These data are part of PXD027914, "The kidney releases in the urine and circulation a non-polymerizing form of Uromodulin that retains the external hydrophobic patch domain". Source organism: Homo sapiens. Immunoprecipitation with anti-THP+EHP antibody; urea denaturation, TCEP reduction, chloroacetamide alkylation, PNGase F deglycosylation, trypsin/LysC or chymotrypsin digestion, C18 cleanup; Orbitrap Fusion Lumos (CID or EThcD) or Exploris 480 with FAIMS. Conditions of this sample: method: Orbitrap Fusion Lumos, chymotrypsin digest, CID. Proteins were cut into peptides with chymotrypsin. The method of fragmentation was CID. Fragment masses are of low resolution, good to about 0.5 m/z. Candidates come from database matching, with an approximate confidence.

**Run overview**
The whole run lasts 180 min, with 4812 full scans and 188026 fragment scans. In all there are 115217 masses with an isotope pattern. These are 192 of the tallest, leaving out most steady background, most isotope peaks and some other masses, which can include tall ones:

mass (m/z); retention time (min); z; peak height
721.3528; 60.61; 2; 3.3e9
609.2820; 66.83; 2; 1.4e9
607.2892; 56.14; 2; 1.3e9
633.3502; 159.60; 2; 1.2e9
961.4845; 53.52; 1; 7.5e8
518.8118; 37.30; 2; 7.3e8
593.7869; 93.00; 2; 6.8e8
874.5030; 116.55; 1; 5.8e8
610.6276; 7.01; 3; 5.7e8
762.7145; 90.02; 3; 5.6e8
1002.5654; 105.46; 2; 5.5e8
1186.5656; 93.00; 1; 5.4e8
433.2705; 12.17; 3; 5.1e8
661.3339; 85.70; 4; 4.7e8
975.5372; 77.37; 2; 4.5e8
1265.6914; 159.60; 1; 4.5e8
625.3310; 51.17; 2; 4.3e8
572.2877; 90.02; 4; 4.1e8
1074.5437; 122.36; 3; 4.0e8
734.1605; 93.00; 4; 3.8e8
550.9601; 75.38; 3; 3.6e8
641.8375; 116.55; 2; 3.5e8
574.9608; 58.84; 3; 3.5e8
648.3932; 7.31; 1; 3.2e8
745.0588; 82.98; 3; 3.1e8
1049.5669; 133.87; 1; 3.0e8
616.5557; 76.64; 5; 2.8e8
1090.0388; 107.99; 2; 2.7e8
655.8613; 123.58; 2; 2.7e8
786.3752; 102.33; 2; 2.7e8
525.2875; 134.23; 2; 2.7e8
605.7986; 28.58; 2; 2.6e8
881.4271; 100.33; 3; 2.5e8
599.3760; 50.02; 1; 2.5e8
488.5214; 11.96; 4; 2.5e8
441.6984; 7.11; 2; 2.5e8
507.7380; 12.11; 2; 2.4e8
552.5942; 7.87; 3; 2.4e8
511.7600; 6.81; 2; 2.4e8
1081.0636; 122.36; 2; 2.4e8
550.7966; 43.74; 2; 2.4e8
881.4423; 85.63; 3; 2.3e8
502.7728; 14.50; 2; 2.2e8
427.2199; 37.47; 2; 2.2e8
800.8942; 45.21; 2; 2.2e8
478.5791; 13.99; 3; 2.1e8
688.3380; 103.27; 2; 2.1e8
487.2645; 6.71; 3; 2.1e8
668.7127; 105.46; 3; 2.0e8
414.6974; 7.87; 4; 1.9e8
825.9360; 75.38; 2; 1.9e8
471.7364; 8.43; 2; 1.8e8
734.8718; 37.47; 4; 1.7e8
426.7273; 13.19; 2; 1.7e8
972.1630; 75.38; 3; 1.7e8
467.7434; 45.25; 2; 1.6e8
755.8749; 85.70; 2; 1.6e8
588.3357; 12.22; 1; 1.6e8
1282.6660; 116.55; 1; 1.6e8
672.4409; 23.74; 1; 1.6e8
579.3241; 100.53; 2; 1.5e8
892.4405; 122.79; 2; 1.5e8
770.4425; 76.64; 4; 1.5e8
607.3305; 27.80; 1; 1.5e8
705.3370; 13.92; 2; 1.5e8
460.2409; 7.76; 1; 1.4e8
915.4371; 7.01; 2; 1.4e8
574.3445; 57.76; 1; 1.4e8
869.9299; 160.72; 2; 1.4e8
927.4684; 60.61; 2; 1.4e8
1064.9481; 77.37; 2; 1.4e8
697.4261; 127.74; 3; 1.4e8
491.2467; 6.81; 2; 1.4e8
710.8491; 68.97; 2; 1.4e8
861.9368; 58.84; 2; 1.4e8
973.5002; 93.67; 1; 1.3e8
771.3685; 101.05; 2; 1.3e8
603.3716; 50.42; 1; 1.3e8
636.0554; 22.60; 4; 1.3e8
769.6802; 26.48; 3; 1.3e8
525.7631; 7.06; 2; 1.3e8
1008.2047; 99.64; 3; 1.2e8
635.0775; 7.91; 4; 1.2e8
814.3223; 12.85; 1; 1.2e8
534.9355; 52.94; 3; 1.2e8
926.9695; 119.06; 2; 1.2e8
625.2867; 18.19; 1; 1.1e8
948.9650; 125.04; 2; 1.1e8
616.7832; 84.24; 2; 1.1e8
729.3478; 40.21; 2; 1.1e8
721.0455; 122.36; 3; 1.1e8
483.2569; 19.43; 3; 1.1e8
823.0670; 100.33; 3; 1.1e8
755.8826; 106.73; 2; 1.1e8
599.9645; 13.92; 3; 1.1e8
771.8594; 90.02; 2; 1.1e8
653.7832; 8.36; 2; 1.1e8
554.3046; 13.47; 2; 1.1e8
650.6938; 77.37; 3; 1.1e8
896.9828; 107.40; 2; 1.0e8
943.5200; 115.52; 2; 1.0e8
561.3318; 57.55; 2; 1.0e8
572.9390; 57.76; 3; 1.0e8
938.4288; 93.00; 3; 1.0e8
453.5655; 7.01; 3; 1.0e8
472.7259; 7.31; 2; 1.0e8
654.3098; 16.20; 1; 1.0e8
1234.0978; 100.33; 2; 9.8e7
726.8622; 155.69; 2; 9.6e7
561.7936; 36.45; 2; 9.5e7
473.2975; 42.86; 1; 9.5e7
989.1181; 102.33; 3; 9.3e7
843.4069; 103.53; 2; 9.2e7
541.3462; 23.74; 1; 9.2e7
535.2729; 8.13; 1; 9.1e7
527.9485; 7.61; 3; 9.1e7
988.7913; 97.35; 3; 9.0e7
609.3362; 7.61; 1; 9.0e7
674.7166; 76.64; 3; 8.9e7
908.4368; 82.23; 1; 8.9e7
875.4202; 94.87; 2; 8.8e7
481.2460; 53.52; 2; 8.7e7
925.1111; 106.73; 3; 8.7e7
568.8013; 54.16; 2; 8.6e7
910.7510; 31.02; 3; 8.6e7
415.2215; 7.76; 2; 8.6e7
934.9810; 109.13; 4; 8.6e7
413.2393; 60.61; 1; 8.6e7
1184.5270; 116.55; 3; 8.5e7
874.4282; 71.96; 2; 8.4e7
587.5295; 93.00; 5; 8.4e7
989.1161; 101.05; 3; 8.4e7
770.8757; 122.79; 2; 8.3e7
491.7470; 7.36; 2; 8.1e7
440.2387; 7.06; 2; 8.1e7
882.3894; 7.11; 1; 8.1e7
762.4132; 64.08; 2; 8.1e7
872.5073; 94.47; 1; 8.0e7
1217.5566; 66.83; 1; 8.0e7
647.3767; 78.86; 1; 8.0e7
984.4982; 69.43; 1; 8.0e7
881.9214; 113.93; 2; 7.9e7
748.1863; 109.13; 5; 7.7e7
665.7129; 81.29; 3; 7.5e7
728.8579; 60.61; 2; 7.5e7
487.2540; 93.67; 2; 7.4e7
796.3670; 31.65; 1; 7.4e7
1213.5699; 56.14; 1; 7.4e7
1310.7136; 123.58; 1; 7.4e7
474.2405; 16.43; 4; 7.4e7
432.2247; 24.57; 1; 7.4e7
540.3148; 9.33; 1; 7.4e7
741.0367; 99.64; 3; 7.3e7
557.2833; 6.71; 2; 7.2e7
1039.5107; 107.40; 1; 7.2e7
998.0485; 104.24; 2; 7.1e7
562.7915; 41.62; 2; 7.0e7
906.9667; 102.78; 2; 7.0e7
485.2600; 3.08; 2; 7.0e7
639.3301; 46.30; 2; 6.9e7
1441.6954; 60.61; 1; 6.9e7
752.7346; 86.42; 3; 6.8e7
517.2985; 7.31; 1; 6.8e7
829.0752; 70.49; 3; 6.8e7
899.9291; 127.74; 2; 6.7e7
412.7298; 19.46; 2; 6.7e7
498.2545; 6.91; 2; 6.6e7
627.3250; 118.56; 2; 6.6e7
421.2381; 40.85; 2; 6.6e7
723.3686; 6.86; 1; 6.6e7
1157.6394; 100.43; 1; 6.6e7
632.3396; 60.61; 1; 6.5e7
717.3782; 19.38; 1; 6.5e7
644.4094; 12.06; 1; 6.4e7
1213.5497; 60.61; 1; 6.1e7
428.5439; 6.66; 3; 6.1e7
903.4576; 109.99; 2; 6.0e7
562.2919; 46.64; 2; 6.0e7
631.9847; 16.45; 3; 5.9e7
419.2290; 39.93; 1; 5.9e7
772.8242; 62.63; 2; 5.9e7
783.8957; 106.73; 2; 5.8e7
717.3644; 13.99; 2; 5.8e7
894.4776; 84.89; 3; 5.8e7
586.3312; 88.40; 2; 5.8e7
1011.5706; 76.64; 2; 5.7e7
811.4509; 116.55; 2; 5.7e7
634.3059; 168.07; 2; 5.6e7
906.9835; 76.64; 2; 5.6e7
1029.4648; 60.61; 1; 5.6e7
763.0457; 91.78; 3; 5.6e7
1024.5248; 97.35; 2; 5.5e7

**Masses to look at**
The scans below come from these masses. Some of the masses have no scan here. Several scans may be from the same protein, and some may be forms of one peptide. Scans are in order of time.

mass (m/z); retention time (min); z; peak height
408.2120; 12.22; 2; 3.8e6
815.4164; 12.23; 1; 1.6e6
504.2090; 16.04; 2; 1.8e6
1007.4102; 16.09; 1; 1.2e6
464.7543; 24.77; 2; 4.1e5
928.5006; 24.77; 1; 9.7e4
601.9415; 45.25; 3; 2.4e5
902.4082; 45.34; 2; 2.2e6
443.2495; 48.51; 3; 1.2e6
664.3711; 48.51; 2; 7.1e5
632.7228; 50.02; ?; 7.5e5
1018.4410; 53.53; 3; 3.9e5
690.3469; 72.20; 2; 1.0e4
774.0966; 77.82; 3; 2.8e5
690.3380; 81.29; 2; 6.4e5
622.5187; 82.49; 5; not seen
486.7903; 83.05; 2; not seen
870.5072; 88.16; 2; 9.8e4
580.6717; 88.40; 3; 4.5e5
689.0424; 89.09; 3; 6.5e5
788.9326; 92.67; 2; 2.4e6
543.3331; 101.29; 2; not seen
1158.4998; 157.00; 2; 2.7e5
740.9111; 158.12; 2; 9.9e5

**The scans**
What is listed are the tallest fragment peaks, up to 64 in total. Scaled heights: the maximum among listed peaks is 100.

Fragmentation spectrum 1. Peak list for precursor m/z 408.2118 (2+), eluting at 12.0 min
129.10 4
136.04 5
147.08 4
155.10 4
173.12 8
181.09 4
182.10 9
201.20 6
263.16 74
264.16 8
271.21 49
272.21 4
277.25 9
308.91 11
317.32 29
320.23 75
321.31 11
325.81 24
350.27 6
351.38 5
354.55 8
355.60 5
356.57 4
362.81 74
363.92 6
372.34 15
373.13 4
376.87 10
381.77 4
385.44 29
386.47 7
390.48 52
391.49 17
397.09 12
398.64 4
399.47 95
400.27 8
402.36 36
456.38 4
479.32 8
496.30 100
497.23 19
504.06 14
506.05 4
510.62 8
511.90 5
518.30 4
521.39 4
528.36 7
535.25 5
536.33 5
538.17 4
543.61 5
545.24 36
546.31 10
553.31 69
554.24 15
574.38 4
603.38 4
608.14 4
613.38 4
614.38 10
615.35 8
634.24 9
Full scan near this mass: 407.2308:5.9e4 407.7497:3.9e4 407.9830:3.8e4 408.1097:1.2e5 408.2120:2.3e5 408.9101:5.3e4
Peaks accounted for:
263.16	y(2) +PF
320.23	y(3) +G
545.24	y(5) +PQ
271.21	b(2) +RN
496.30	b(4) +PQ
553.31	b(5) +G
277.25	b(5)++
325.81	b(6)++ +P
528.36	y(5)-NH3
350.27	b(3)-H2O
479.32	b(4)-NH3
535.25	b(5)-H2O
536.33	b(5)-NH3
129.10	a(1)
399.47	precursor-H2O++
497.23	b(4) 13C
546.31	y(5) 13C
554.24	b(5) 13C
Possible peptides:
* RNPQGPF - 95%
Protein: IgGFc-binding protein (FCGBP, Q9Y6R7)

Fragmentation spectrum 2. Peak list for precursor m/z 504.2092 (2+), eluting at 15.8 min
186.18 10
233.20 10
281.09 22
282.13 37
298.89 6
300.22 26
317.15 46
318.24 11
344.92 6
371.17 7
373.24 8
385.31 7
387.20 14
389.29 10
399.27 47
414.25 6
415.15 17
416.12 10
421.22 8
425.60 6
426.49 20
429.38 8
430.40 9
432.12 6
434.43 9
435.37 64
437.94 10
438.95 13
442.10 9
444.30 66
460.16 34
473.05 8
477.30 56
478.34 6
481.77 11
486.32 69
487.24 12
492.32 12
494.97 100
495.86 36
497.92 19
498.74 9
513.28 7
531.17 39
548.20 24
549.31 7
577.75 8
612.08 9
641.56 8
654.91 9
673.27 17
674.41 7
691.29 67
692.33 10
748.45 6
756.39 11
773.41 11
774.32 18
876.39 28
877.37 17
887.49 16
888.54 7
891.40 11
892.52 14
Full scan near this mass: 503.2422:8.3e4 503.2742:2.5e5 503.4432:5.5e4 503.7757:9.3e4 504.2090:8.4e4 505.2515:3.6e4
Peaks accounted for:
317.15	y(3) +GQL
477.30	y(4) +C(cam)
548.20	y(5) +A
460.16	b(4)
531.17	b(5) +A
691.29	b(6) +C(cam)
748.45	b(7) +G
876.39	b(8) +Q
774.32	y(7)-NH3
442.10	b(4)-H2O
513.28	b(5)-H2O
673.27	b(6)-H2O
432.12	a(4)
494.97	precursor-H2O++
478.34	y(4) 13C
549.31	y(5) 13C
674.41	b(6)-H2O 13C
692.33	b(6) 13C
877.37	b(8) 13C
Possible peptides:
* ESNEAC(cam)GQL - 99%
Protein: IgGFc-binding protein (FCGBP, Q9Y6R7)

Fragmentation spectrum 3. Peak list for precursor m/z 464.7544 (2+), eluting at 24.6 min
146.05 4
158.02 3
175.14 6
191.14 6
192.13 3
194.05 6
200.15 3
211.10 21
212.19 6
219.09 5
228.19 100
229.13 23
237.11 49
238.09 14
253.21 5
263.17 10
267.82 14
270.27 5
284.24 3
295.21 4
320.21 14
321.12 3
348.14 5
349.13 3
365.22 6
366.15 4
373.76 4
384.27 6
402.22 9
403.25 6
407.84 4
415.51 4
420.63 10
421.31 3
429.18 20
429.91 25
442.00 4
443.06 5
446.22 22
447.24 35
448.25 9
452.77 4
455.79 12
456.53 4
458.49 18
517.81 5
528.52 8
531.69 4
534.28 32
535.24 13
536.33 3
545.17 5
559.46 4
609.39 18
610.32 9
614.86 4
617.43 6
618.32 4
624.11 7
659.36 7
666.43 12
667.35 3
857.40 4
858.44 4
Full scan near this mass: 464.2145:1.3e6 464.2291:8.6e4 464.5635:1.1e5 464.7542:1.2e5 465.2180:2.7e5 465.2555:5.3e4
Relative to scan 1, this peptide measures about 113.09 Da heavier. Recurring here: that scan's y(2) and y(3). Shifted by that mass: that scan's b(2) to 384.27 (b(3) here), b(4) to 609.39 (b(5) here), b(5) to 666.43 (b(6) here).
Peaks accounted for:
263.17	y(2) +PF
320.21	y(3) +G
448.25	y(4) +Q
659.36	y(6) +NP
270.27	b(2) +LR
384.27	b(3) +N
609.39	b(5) +PQ
666.43	b(6) +G
253.21	b(2)-NH3
455.79	precursor-H2O++
610.32	b(5) 13C
667.35	b(6) 13C
Possible peptides:
* LRNPQGPF - 90%
Protein: IgGFc-binding protein (FCGBP, Q9Y6R7)

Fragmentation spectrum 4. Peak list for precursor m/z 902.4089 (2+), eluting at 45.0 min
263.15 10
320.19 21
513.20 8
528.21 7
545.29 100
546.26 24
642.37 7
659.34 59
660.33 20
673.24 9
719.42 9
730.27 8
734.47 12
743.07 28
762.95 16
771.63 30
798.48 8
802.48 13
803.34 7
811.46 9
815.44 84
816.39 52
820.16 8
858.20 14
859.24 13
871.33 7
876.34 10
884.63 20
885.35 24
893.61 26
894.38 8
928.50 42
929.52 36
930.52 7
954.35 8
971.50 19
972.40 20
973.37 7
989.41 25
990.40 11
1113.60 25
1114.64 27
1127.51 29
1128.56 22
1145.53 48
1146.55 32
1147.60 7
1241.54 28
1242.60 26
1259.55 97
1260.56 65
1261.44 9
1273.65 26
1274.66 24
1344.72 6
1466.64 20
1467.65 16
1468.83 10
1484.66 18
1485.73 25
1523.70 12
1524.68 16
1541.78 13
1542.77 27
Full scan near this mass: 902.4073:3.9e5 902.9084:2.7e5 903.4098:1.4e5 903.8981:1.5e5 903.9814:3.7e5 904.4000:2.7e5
Compared with scan 2, the neutral mass is about 796.40 Da heavier. Recurring here: that scan's b(8). Moved by the same mass: that scan's y(3) to 1113.60 (y(10) here), y(4) to 1273.65 (y(11) here), y(5) to 1344.72 (y(12) here).
Peaks accounted for:
263.15	y(2) +PF
320.19	y(3) +G
545.29	y(5) +PQ
659.34	y(6) +N
815.44	y(7) +R
928.50	y(8) +L
1113.60	y(10) +GQ
1273.65	y(11) +C(cam)
1344.72	y(12) +A
876.34	b(8)
989.41	b(9) +L
1145.53	b(10) +R
1259.55	b(11) +N
1484.66	b(13) +PQ
743.07	b(13)++
1541.78	b(14) +G
771.63	b(14)++
528.21	y(5)-NH3
642.37	y(6)-NH3
798.48	y(7)-NH3
513.20	b(5)-H2O
673.24	b(6)-H2O
730.27	b(7)-H2O
971.50	b(9)-H2O
972.40	b(9)-NH3
1127.51	b(10)-H2O
1241.54	b(11)-H2O
1466.64	b(13)-H2O
1523.70	b(14)-H2O
1524.68	b(14)-NH3
893.61	precursor-H2O++
546.26	y(5) 13C
660.33	y(6) 13C
816.39	y(7) 13C
973.37	b(9)-NH3 13C
990.40	b(9) 13C
1128.56	b(10)-H2O 13C
1146.55	b(10) 13C
1242.60	b(11)-H2O 13C
1260.56	b(11) 13C
1274.66	y(11) 13C
Possible peptides:
* ESNEAC(cam)GQLRNPQGPF - 99%
Protein: IgGFc-binding protein (FCGBP, Q9Y6R7)

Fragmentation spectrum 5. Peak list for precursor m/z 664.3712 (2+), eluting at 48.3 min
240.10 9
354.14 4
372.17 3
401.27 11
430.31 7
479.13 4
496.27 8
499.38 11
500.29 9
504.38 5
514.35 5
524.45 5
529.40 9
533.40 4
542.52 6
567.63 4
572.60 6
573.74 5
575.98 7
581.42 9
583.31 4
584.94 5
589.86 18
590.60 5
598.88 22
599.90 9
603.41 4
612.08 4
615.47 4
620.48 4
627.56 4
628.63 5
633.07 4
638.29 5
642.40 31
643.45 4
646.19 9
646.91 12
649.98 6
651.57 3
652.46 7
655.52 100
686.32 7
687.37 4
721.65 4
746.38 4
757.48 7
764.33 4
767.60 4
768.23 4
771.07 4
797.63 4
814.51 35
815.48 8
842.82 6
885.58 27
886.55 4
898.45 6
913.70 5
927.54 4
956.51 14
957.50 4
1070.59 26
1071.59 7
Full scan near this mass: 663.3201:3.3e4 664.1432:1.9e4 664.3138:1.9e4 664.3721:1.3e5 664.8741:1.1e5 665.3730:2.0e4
Peaks accounted for:
401.27	y(3) +RLL
529.40	y(4) +Q
642.40	y(5) +L
757.48	y(6) +D
814.51	y(7) +G
885.58	y(8) +A
956.51	y(9) +A
1070.59	y(10) +N
372.17	b(3) +EKN
514.35	b(5) +AA
686.32	b(7) +GD
927.54	b(9) +LQ
598.88	b(11)++ +RL
240.10	b(2)-H2O
354.14	b(3)-H2O
496.27	b(5)-H2O
589.86	b(11)-H2O++
655.52	precursor-H2O++
643.45	y(5) 13C
687.37	b(7) 13C
815.48	y(7) 13C
886.55	y(8) 13C
957.50	y(9) 13C
1071.59	y(10) 13C
Possible peptides:
* EKNAAGDLQRLL - 99%
Protein: IgGFc-binding protein (FCGBP, Q9Y6R7)

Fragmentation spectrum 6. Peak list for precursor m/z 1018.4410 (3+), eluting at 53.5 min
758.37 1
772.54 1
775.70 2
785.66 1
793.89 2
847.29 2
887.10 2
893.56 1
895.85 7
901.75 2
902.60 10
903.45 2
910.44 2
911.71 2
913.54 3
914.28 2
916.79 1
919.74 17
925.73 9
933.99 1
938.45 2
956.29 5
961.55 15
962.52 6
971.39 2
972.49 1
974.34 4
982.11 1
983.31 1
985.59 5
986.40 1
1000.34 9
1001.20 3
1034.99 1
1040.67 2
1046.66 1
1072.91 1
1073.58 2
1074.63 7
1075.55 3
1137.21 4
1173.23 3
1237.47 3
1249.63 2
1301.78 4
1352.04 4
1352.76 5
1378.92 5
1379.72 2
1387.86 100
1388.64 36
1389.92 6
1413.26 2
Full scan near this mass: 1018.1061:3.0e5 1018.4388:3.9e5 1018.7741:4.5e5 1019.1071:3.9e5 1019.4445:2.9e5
Peaks accounted for:
1413.26	y(27)++
793.89	b(16)++
902.60	b(18)++ +GC(cam)
1000.34	b(20)++ +PV
1137.21	b(22)++ +C(cam)L
1301.78	b(25)++ +AEE
1352.04	b(26)++ +T
1387.86	b(27)++ +A
925.73	b(27)+++
919.74	b(27)-H2O+++ or b(27)-NH3+++
Possible peptides:
* RAPGSSKGC(cam)GEGC(cam)GPQGC(cam)PVC(cam)LAEETAPY via the M+1 peak - 90%
Protein: IgGFc-binding protein (FCGBP, Q9Y6R7)

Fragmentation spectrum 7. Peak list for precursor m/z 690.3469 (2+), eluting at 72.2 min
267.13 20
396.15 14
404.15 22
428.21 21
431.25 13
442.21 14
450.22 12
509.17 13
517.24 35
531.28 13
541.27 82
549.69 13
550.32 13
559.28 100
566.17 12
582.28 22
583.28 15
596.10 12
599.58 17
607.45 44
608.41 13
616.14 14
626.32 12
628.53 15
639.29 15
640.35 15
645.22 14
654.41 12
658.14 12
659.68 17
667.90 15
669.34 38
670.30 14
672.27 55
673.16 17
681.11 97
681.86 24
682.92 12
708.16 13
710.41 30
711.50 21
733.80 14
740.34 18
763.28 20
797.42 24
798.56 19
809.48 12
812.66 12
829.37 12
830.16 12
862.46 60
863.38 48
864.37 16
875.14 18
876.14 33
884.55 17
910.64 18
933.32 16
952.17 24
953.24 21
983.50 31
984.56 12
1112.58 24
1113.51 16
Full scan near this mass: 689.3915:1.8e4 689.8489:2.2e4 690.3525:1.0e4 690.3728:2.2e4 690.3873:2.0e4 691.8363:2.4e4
Peaks accounted for:
267.13	y(2) +TF
396.15	y(3) +E
582.28	y(5) +SV
669.34	y(6) +S
740.34	y(7) +A
639.29	b(7)
710.41	b(8) +A
797.42	b(9) +S
884.55	b(10) +S
983.50	b(11) +V
1112.58	b(12) +E
550.32	b(6)-H2O
681.11	precursor-H2O++
670.30	y(6) 13C
984.56	b(11) 13C
1113.51	b(12) 13C
Possible peptides:
* VLPNGSAASSVETF via the M+1 peak - 90%
Protein: IgGFc-binding protein (FCGBP, Q9Y6R7)

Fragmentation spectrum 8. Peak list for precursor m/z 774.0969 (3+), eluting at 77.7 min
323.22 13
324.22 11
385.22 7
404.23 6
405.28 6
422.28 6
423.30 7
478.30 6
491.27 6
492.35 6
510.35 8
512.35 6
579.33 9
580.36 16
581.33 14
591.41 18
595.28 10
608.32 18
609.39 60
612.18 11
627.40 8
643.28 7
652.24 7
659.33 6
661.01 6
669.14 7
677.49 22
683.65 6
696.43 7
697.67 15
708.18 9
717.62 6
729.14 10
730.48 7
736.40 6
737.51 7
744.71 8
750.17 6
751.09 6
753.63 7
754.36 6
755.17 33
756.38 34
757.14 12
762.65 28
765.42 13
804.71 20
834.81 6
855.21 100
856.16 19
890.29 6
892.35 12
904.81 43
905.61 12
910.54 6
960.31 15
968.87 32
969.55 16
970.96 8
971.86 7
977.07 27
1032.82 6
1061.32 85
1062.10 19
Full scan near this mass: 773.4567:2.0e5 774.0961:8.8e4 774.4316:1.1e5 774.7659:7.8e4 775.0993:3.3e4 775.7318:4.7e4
Peaks accounted for:
756.38	y(7)
697.67	y(14)++
755.17	y(15)++ +D
804.71	y(16)++ +V
855.21	y(17)++ +T
904.81	y(18)++ +V
968.87	y(19)++ +Q
1032.82	y(20)++ +Q
1061.32	y(21)++ +G
385.22	b(4)
612.18	b(6) +QV
595.28	b(6)-NH3
Possible peptides:
* AQGQQVTVDGEAVALPVAVGRVR - 90%
Protein: IgGFc-binding protein (FCGBP, Q9Y6R7)

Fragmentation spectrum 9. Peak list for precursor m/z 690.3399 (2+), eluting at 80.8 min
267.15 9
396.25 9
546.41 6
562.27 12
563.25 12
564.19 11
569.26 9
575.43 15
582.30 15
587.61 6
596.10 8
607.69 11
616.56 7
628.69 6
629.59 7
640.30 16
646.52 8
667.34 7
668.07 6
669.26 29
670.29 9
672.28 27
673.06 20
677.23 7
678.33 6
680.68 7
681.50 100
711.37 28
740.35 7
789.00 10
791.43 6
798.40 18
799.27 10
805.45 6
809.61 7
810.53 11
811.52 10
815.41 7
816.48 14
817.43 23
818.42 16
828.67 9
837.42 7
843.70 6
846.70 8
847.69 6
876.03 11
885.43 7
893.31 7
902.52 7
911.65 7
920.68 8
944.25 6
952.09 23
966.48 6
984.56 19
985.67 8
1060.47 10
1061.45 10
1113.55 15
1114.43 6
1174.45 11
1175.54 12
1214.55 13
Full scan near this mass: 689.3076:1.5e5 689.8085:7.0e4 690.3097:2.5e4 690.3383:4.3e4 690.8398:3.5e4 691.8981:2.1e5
Peaks accounted for:
267.15	y(2) +TF
396.25	y(3) +E
582.30	y(5) +SV
669.26	y(6) +S
740.35	y(7) +A
569.26	b(6)
640.30	b(7) +A
711.37	b(8) +A
798.40	b(9) +S
885.43	b(10) +S
984.56	b(11) +V
1113.55	b(12) +E
1214.55	b(13) +T
966.48	b(11)-H2O
681.50	precursor-H2O++
670.29	y(6) 13C
799.27	b(9) 13C
985.67	b(11) 13C
1114.43	b(12) 13C
Possible peptides:
* VLPN(deam)GSAASSVETF - 90%
Protein: IgGFc-binding protein (FCGBP, Q9Y6R7)

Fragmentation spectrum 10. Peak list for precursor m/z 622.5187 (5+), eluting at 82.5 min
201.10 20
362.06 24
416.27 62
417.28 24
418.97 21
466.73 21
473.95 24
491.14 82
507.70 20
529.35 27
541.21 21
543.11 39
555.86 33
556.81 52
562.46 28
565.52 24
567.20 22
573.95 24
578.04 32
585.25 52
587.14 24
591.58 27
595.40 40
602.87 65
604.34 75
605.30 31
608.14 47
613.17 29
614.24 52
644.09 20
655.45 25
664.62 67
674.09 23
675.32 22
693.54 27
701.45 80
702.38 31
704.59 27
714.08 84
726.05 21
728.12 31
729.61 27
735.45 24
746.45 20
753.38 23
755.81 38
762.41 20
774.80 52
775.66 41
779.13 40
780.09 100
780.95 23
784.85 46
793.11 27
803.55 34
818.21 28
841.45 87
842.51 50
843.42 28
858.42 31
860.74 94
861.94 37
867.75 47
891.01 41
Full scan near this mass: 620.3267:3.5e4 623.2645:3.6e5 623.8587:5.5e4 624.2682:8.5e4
Peaks accounted for:
416.27	y(3) +QRL
529.35	y(4) +L
701.45	y(6) +GD
784.85	b(14)++
841.45	b(15)++ +I
891.01	b(16)++ +V
860.74	b(24)+++
417.28	y(3) 13C
702.38	y(6) 13C
Possible peptides:
* AQVC(cam)HPKPGDEDFSIVLEKNAAGDLQRL via the M+1 peak - 90%
Protein: IgGFc-binding protein (FCGBP, Q9Y6R7)

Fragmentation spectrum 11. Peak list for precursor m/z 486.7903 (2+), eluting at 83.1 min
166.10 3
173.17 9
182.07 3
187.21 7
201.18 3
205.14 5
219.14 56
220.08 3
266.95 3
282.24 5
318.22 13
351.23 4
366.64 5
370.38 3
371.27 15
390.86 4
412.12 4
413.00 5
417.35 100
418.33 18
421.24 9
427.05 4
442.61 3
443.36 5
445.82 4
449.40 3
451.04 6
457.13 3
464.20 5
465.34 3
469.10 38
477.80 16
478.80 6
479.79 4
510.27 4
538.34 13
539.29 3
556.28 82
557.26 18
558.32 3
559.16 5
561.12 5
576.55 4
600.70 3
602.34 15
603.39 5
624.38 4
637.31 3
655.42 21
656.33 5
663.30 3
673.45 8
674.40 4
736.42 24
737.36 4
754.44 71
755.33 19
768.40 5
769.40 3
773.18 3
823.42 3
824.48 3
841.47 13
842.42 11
Peaks accounted for:
219.14	y(2) +SL
318.22	y(3) +V
417.35	y(4) +V
602.34	y(6) +GQ
673.45	y(7) +A
371.27	b(4)
556.28	b(6) +GQ
655.42	b(7) +V
754.44	b(8) +V
841.47	b(9) +S
282.24	b(3)-H2O
538.34	b(6)-H2O
637.31	b(7)-H2O
736.42	b(8)-H2O
823.42	b(9)-H2O
824.48	b(9)-NH3
173.17	a(2)
477.80	precursor-H2O++
418.33	y(4) 13C
557.26	b(6) 13C
603.39	y(6) 13C
674.40	y(7) 13C
755.33	b(8) 13C
Possible peptides:
* VTVAGQVVSL - 99%
Protein: IgGFc-binding protein (FCGBP, Q9Y6R7)

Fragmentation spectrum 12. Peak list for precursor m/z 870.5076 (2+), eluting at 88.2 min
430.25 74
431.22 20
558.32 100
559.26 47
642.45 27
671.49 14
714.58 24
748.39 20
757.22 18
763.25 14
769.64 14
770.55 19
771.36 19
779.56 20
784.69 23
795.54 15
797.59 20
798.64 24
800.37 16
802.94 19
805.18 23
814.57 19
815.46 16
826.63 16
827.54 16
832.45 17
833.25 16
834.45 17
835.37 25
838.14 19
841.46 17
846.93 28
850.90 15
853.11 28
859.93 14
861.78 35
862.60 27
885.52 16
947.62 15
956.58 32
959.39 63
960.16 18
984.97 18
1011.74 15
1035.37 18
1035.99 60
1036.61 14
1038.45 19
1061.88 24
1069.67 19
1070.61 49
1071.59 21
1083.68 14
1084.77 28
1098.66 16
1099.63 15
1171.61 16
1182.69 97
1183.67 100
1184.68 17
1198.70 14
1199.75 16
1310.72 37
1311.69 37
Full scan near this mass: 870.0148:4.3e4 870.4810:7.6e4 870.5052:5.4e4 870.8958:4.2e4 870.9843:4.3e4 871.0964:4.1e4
Against scan 5, this peptide measures about 412.27 Da heavier. The peaks in common include that scan's y(5), y(7), y(8), y(9) and y(10). Moved by the same mass: scan 5's b(7) to 1098.66 (b(11) here).
Peaks accounted for:
642.45	y(5)
814.57	y(7) +GD
885.52	y(8) +A
956.58	y(9) +A
1070.61	y(10) +N
1198.70	y(11) +K
770.55	y(14)++ +VLE
1098.66	b(11)
861.78	precursor-H2O++
1071.59	y(10) 13C
Possible peptides:
* SIVLEKNAAGDLQRLL - 99%
Protein: IgGFc-binding protein (FCGBP, Q9Y6R7)

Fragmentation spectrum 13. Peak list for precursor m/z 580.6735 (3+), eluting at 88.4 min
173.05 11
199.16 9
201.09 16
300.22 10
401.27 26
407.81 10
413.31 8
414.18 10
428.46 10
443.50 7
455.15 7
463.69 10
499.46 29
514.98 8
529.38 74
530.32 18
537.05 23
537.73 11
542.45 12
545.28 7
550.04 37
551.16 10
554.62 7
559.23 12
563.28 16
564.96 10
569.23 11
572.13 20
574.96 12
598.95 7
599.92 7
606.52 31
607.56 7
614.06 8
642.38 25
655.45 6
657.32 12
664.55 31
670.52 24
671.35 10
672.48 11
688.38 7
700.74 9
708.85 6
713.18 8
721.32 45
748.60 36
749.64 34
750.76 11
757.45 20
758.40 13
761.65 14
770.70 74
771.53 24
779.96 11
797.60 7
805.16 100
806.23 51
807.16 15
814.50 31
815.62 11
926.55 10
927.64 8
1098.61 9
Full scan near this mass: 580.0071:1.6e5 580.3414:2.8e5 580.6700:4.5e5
Same neutral mass as scan 12, at another charge and at about the same time. The peaks in common include scan 12's b(11), y(5), y(7) and y(14)++.
Peaks accounted for:
401.27	y(3) +RLL
529.38	y(4) +Q
642.38	y(5) +L
757.45	y(6) +D
814.50	y(7) +G
407.81	y(7)++
599.92	y(11)++
664.55	y(12)++ +E
721.32	y(13)++ +L
770.70	y(14)++ +V
201.09	b(2) +SI
300.22	b(3) +V
413.31	b(4) +L
542.45	b(5) +E
428.46	b(8)++ +KNA
926.55	b(9) +A
463.69	b(9)++
1098.61	b(11) +GD
550.04	b(11)++
606.52	b(12)++ +L
748.60	b(14)++ +QR
499.46	b(14)+++
805.16	b(15)++ +L
655.45	y(12)-H2O++
173.05	a(2)
670.52	b(13)++ or b(6)
574.96	precursor-H2O+++
530.32	y(4) 13C
758.40	y(6) 13C
815.62	y(7) 13C
Possible peptides:
* SIVLEKNAAGDLQRLL - 99%
Protein: IgGFc-binding protein (FCGBP, Q9Y6R7)

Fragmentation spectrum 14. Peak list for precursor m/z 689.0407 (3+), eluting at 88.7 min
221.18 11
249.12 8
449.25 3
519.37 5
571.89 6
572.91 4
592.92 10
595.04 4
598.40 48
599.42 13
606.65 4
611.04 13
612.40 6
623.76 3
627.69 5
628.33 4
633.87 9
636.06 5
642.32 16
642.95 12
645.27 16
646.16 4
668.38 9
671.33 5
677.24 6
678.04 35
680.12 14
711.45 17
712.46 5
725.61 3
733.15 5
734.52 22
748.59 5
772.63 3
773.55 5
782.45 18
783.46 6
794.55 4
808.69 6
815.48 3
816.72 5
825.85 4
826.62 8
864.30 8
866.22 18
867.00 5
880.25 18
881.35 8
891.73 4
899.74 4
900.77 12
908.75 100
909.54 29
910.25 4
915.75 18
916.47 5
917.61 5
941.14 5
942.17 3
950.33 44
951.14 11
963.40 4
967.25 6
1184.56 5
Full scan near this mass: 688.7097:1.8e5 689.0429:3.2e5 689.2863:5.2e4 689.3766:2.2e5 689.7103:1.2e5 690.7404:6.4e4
Peaks accounted for:
598.40	y(6)
711.45	y(7) +L
782.45	y(8) +A
612.40	b(6)
1184.56	b(12)
592.92	b(12)++
642.32	b(13)++ +V
678.04	b(14)++ +A
734.52	b(15)++ +L
908.75	b(19)-H2O++
599.42	y(6) 13C
712.46	y(7) 13C
783.46	y(8) 13C
Possible peptides:
* AQGQQVTVDGEAVALPVAVGR - 90%
Protein: IgGFc-binding protein (FCGBP, Q9Y6R7)

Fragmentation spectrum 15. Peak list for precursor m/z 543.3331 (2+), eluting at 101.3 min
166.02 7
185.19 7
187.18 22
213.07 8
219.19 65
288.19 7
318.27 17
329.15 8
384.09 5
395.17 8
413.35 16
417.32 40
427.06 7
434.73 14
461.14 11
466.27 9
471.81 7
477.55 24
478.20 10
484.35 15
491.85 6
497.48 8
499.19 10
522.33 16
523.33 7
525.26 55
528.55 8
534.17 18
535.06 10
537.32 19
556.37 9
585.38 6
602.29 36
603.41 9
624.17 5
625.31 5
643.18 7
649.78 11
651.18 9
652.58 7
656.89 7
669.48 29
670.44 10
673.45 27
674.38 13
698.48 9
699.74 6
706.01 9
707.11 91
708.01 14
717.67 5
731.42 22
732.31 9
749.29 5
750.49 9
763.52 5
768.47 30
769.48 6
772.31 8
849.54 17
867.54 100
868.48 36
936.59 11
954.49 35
Against scan 11, this peptide measures about 113.09 Da heavier. Shared peaks include that scan's y(2), y(3), y(4), y(6) and y(7). Shifted by that mass: that scan's b(4) to 484.35 (b(5) here), b(6) to 669.48 (b(7) here), b(7) to 768.47 (b(8) here), b(8) to 867.54 (b(9) here), b(9) to 954.49 (b(10) here).
Peaks accounted for:
219.19	y(2) +SL
318.27	y(3) +V
417.32	y(4) +V
602.29	y(6) +GQ
673.45	y(7) +A
213.07	b(2) +LV
413.35	b(4) +TV
484.35	b(5) +A
669.48	b(7) +GQ
768.47	b(8) +V
867.54	b(9) +V
954.49	b(10) +S
585.38	y(6)-NH3
466.27	b(5)-H2O
750.49	b(8)-H2O
849.54	b(9)-H2O
936.59	b(10)-H2O
185.19	a(2)
603.41	y(6) 13C
670.44	b(7) 13C
674.38	y(7) 13C
769.48	b(8) 13C
868.48	b(9) 13C
Possible peptides:
* LVTVAGQVVSL - 99%
Protein: IgGFc-binding protein (FCGBP, Q9Y6R7)

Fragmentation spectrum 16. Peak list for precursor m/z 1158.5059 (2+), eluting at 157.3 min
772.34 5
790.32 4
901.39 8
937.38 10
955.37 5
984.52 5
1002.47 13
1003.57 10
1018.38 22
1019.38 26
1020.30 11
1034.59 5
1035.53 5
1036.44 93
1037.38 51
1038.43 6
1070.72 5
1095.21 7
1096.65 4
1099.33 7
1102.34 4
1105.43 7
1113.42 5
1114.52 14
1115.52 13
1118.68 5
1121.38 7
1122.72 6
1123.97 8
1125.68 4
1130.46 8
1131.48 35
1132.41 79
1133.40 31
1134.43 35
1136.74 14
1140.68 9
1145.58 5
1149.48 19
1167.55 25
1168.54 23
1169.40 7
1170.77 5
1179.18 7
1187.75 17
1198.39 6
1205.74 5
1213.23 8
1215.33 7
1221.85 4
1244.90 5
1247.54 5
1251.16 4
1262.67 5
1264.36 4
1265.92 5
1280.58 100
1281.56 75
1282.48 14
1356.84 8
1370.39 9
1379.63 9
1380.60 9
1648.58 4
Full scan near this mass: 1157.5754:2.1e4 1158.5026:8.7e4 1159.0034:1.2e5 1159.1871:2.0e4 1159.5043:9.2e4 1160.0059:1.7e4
Peaks accounted for:
955.37	y(10)
1167.55	y(12) +PN(deam)
1280.58	y(13) +L
1379.63	y(14) +V
790.32	b(7)
937.38	b(8) +F
1036.44	b(9) +V
1262.67	y(13)-H2O
772.34	b(7)-H2O
1018.38	b(9)-H2O
1019.38	b(9)-NH3
1131.48	b(10)-H2O
1132.41	b(10)-NH3
1020.30	b(9)-NH3 13C
1037.38	b(9) 13C
1133.40	b(10)-NH3 13C
1168.54	y(12) 13C
1281.56	y(13) 13C
1380.60	y(14) 13C
Possible peptides:
* N(deam)GNWSDDFVLPN(deam)GSAASSVETF - 60%
* NGN(deam)WSDDFVLPN(deam)GSAASSVETF - 20%
Protein: IgGFc-binding protein (FCGBP, Q9Y6R7), if the peptide is right

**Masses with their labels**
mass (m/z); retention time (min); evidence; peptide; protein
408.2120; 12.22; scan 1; RNPQGPF; FCGBP
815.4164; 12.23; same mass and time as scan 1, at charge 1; RNPQGPF; FCGBP
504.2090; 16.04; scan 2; ESNEAC(cam)GQL; FCGBP
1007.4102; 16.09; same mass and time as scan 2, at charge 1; ESNEAC(cam)GQL; FCGBP
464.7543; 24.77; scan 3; LRNPQGPF; FCGBP
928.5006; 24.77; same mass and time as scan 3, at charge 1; LRNPQGPF; FCGBP
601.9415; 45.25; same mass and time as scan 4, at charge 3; ESNEAC(cam)GQLRNPQGPF; FCGBP
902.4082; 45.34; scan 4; ESNEAC(cam)GQLRNPQGPF; FCGBP
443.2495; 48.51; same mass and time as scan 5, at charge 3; EKNAAGDLQRLL; FCGBP
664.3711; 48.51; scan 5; EKNAAGDLQRLL; FCGBP
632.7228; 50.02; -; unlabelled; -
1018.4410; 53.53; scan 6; RAPGSSKGC(cam)GEGC(cam)GPQGC(cam)PVC(cam)LAEETAPY via the M+1 peak; FCGBP
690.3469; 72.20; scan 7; VLPNGSAASSVETF via the M+1 peak; FCGBP
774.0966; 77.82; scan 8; AQGQQVTVDGEAVALPVAVGRVR; FCGBP
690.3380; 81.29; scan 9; VLPN(deam)GSAASSVETF; FCGBP
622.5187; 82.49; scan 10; AQVC(cam)HPKPGDEDFSIVLEKNAAGDLQRL via the M+1 peak; FCGBP
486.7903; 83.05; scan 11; VTVAGQVVSL; FCGBP
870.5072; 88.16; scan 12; SIVLEKNAAGDLQRLL; FCGBP
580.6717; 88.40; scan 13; SIVLEKNAAGDLQRLL; FCGBP
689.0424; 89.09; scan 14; AQGQQVTVDGEAVALPVAVGR; FCGBP
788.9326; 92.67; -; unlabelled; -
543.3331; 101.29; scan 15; LVTVAGQVVSL; FCGBP
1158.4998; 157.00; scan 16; N(deam)GNWSDDFVLPN(deam)GSAASSVETF (uncertain); FCGBP, if the peptide is right
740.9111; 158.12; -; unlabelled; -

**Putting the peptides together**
- Scans 1, 2, 3, 4, 5, 6, 7, 8, 9, 10, 11, 12, 13, 14 and 15: 13 peptides of IgGFc-binding protein (FCGBP, Q9Y6R7). These scans cover residues 4883-4944, 4998-5011 and 5016-5060 of its 5405 residues. Scan 16 may belong here too.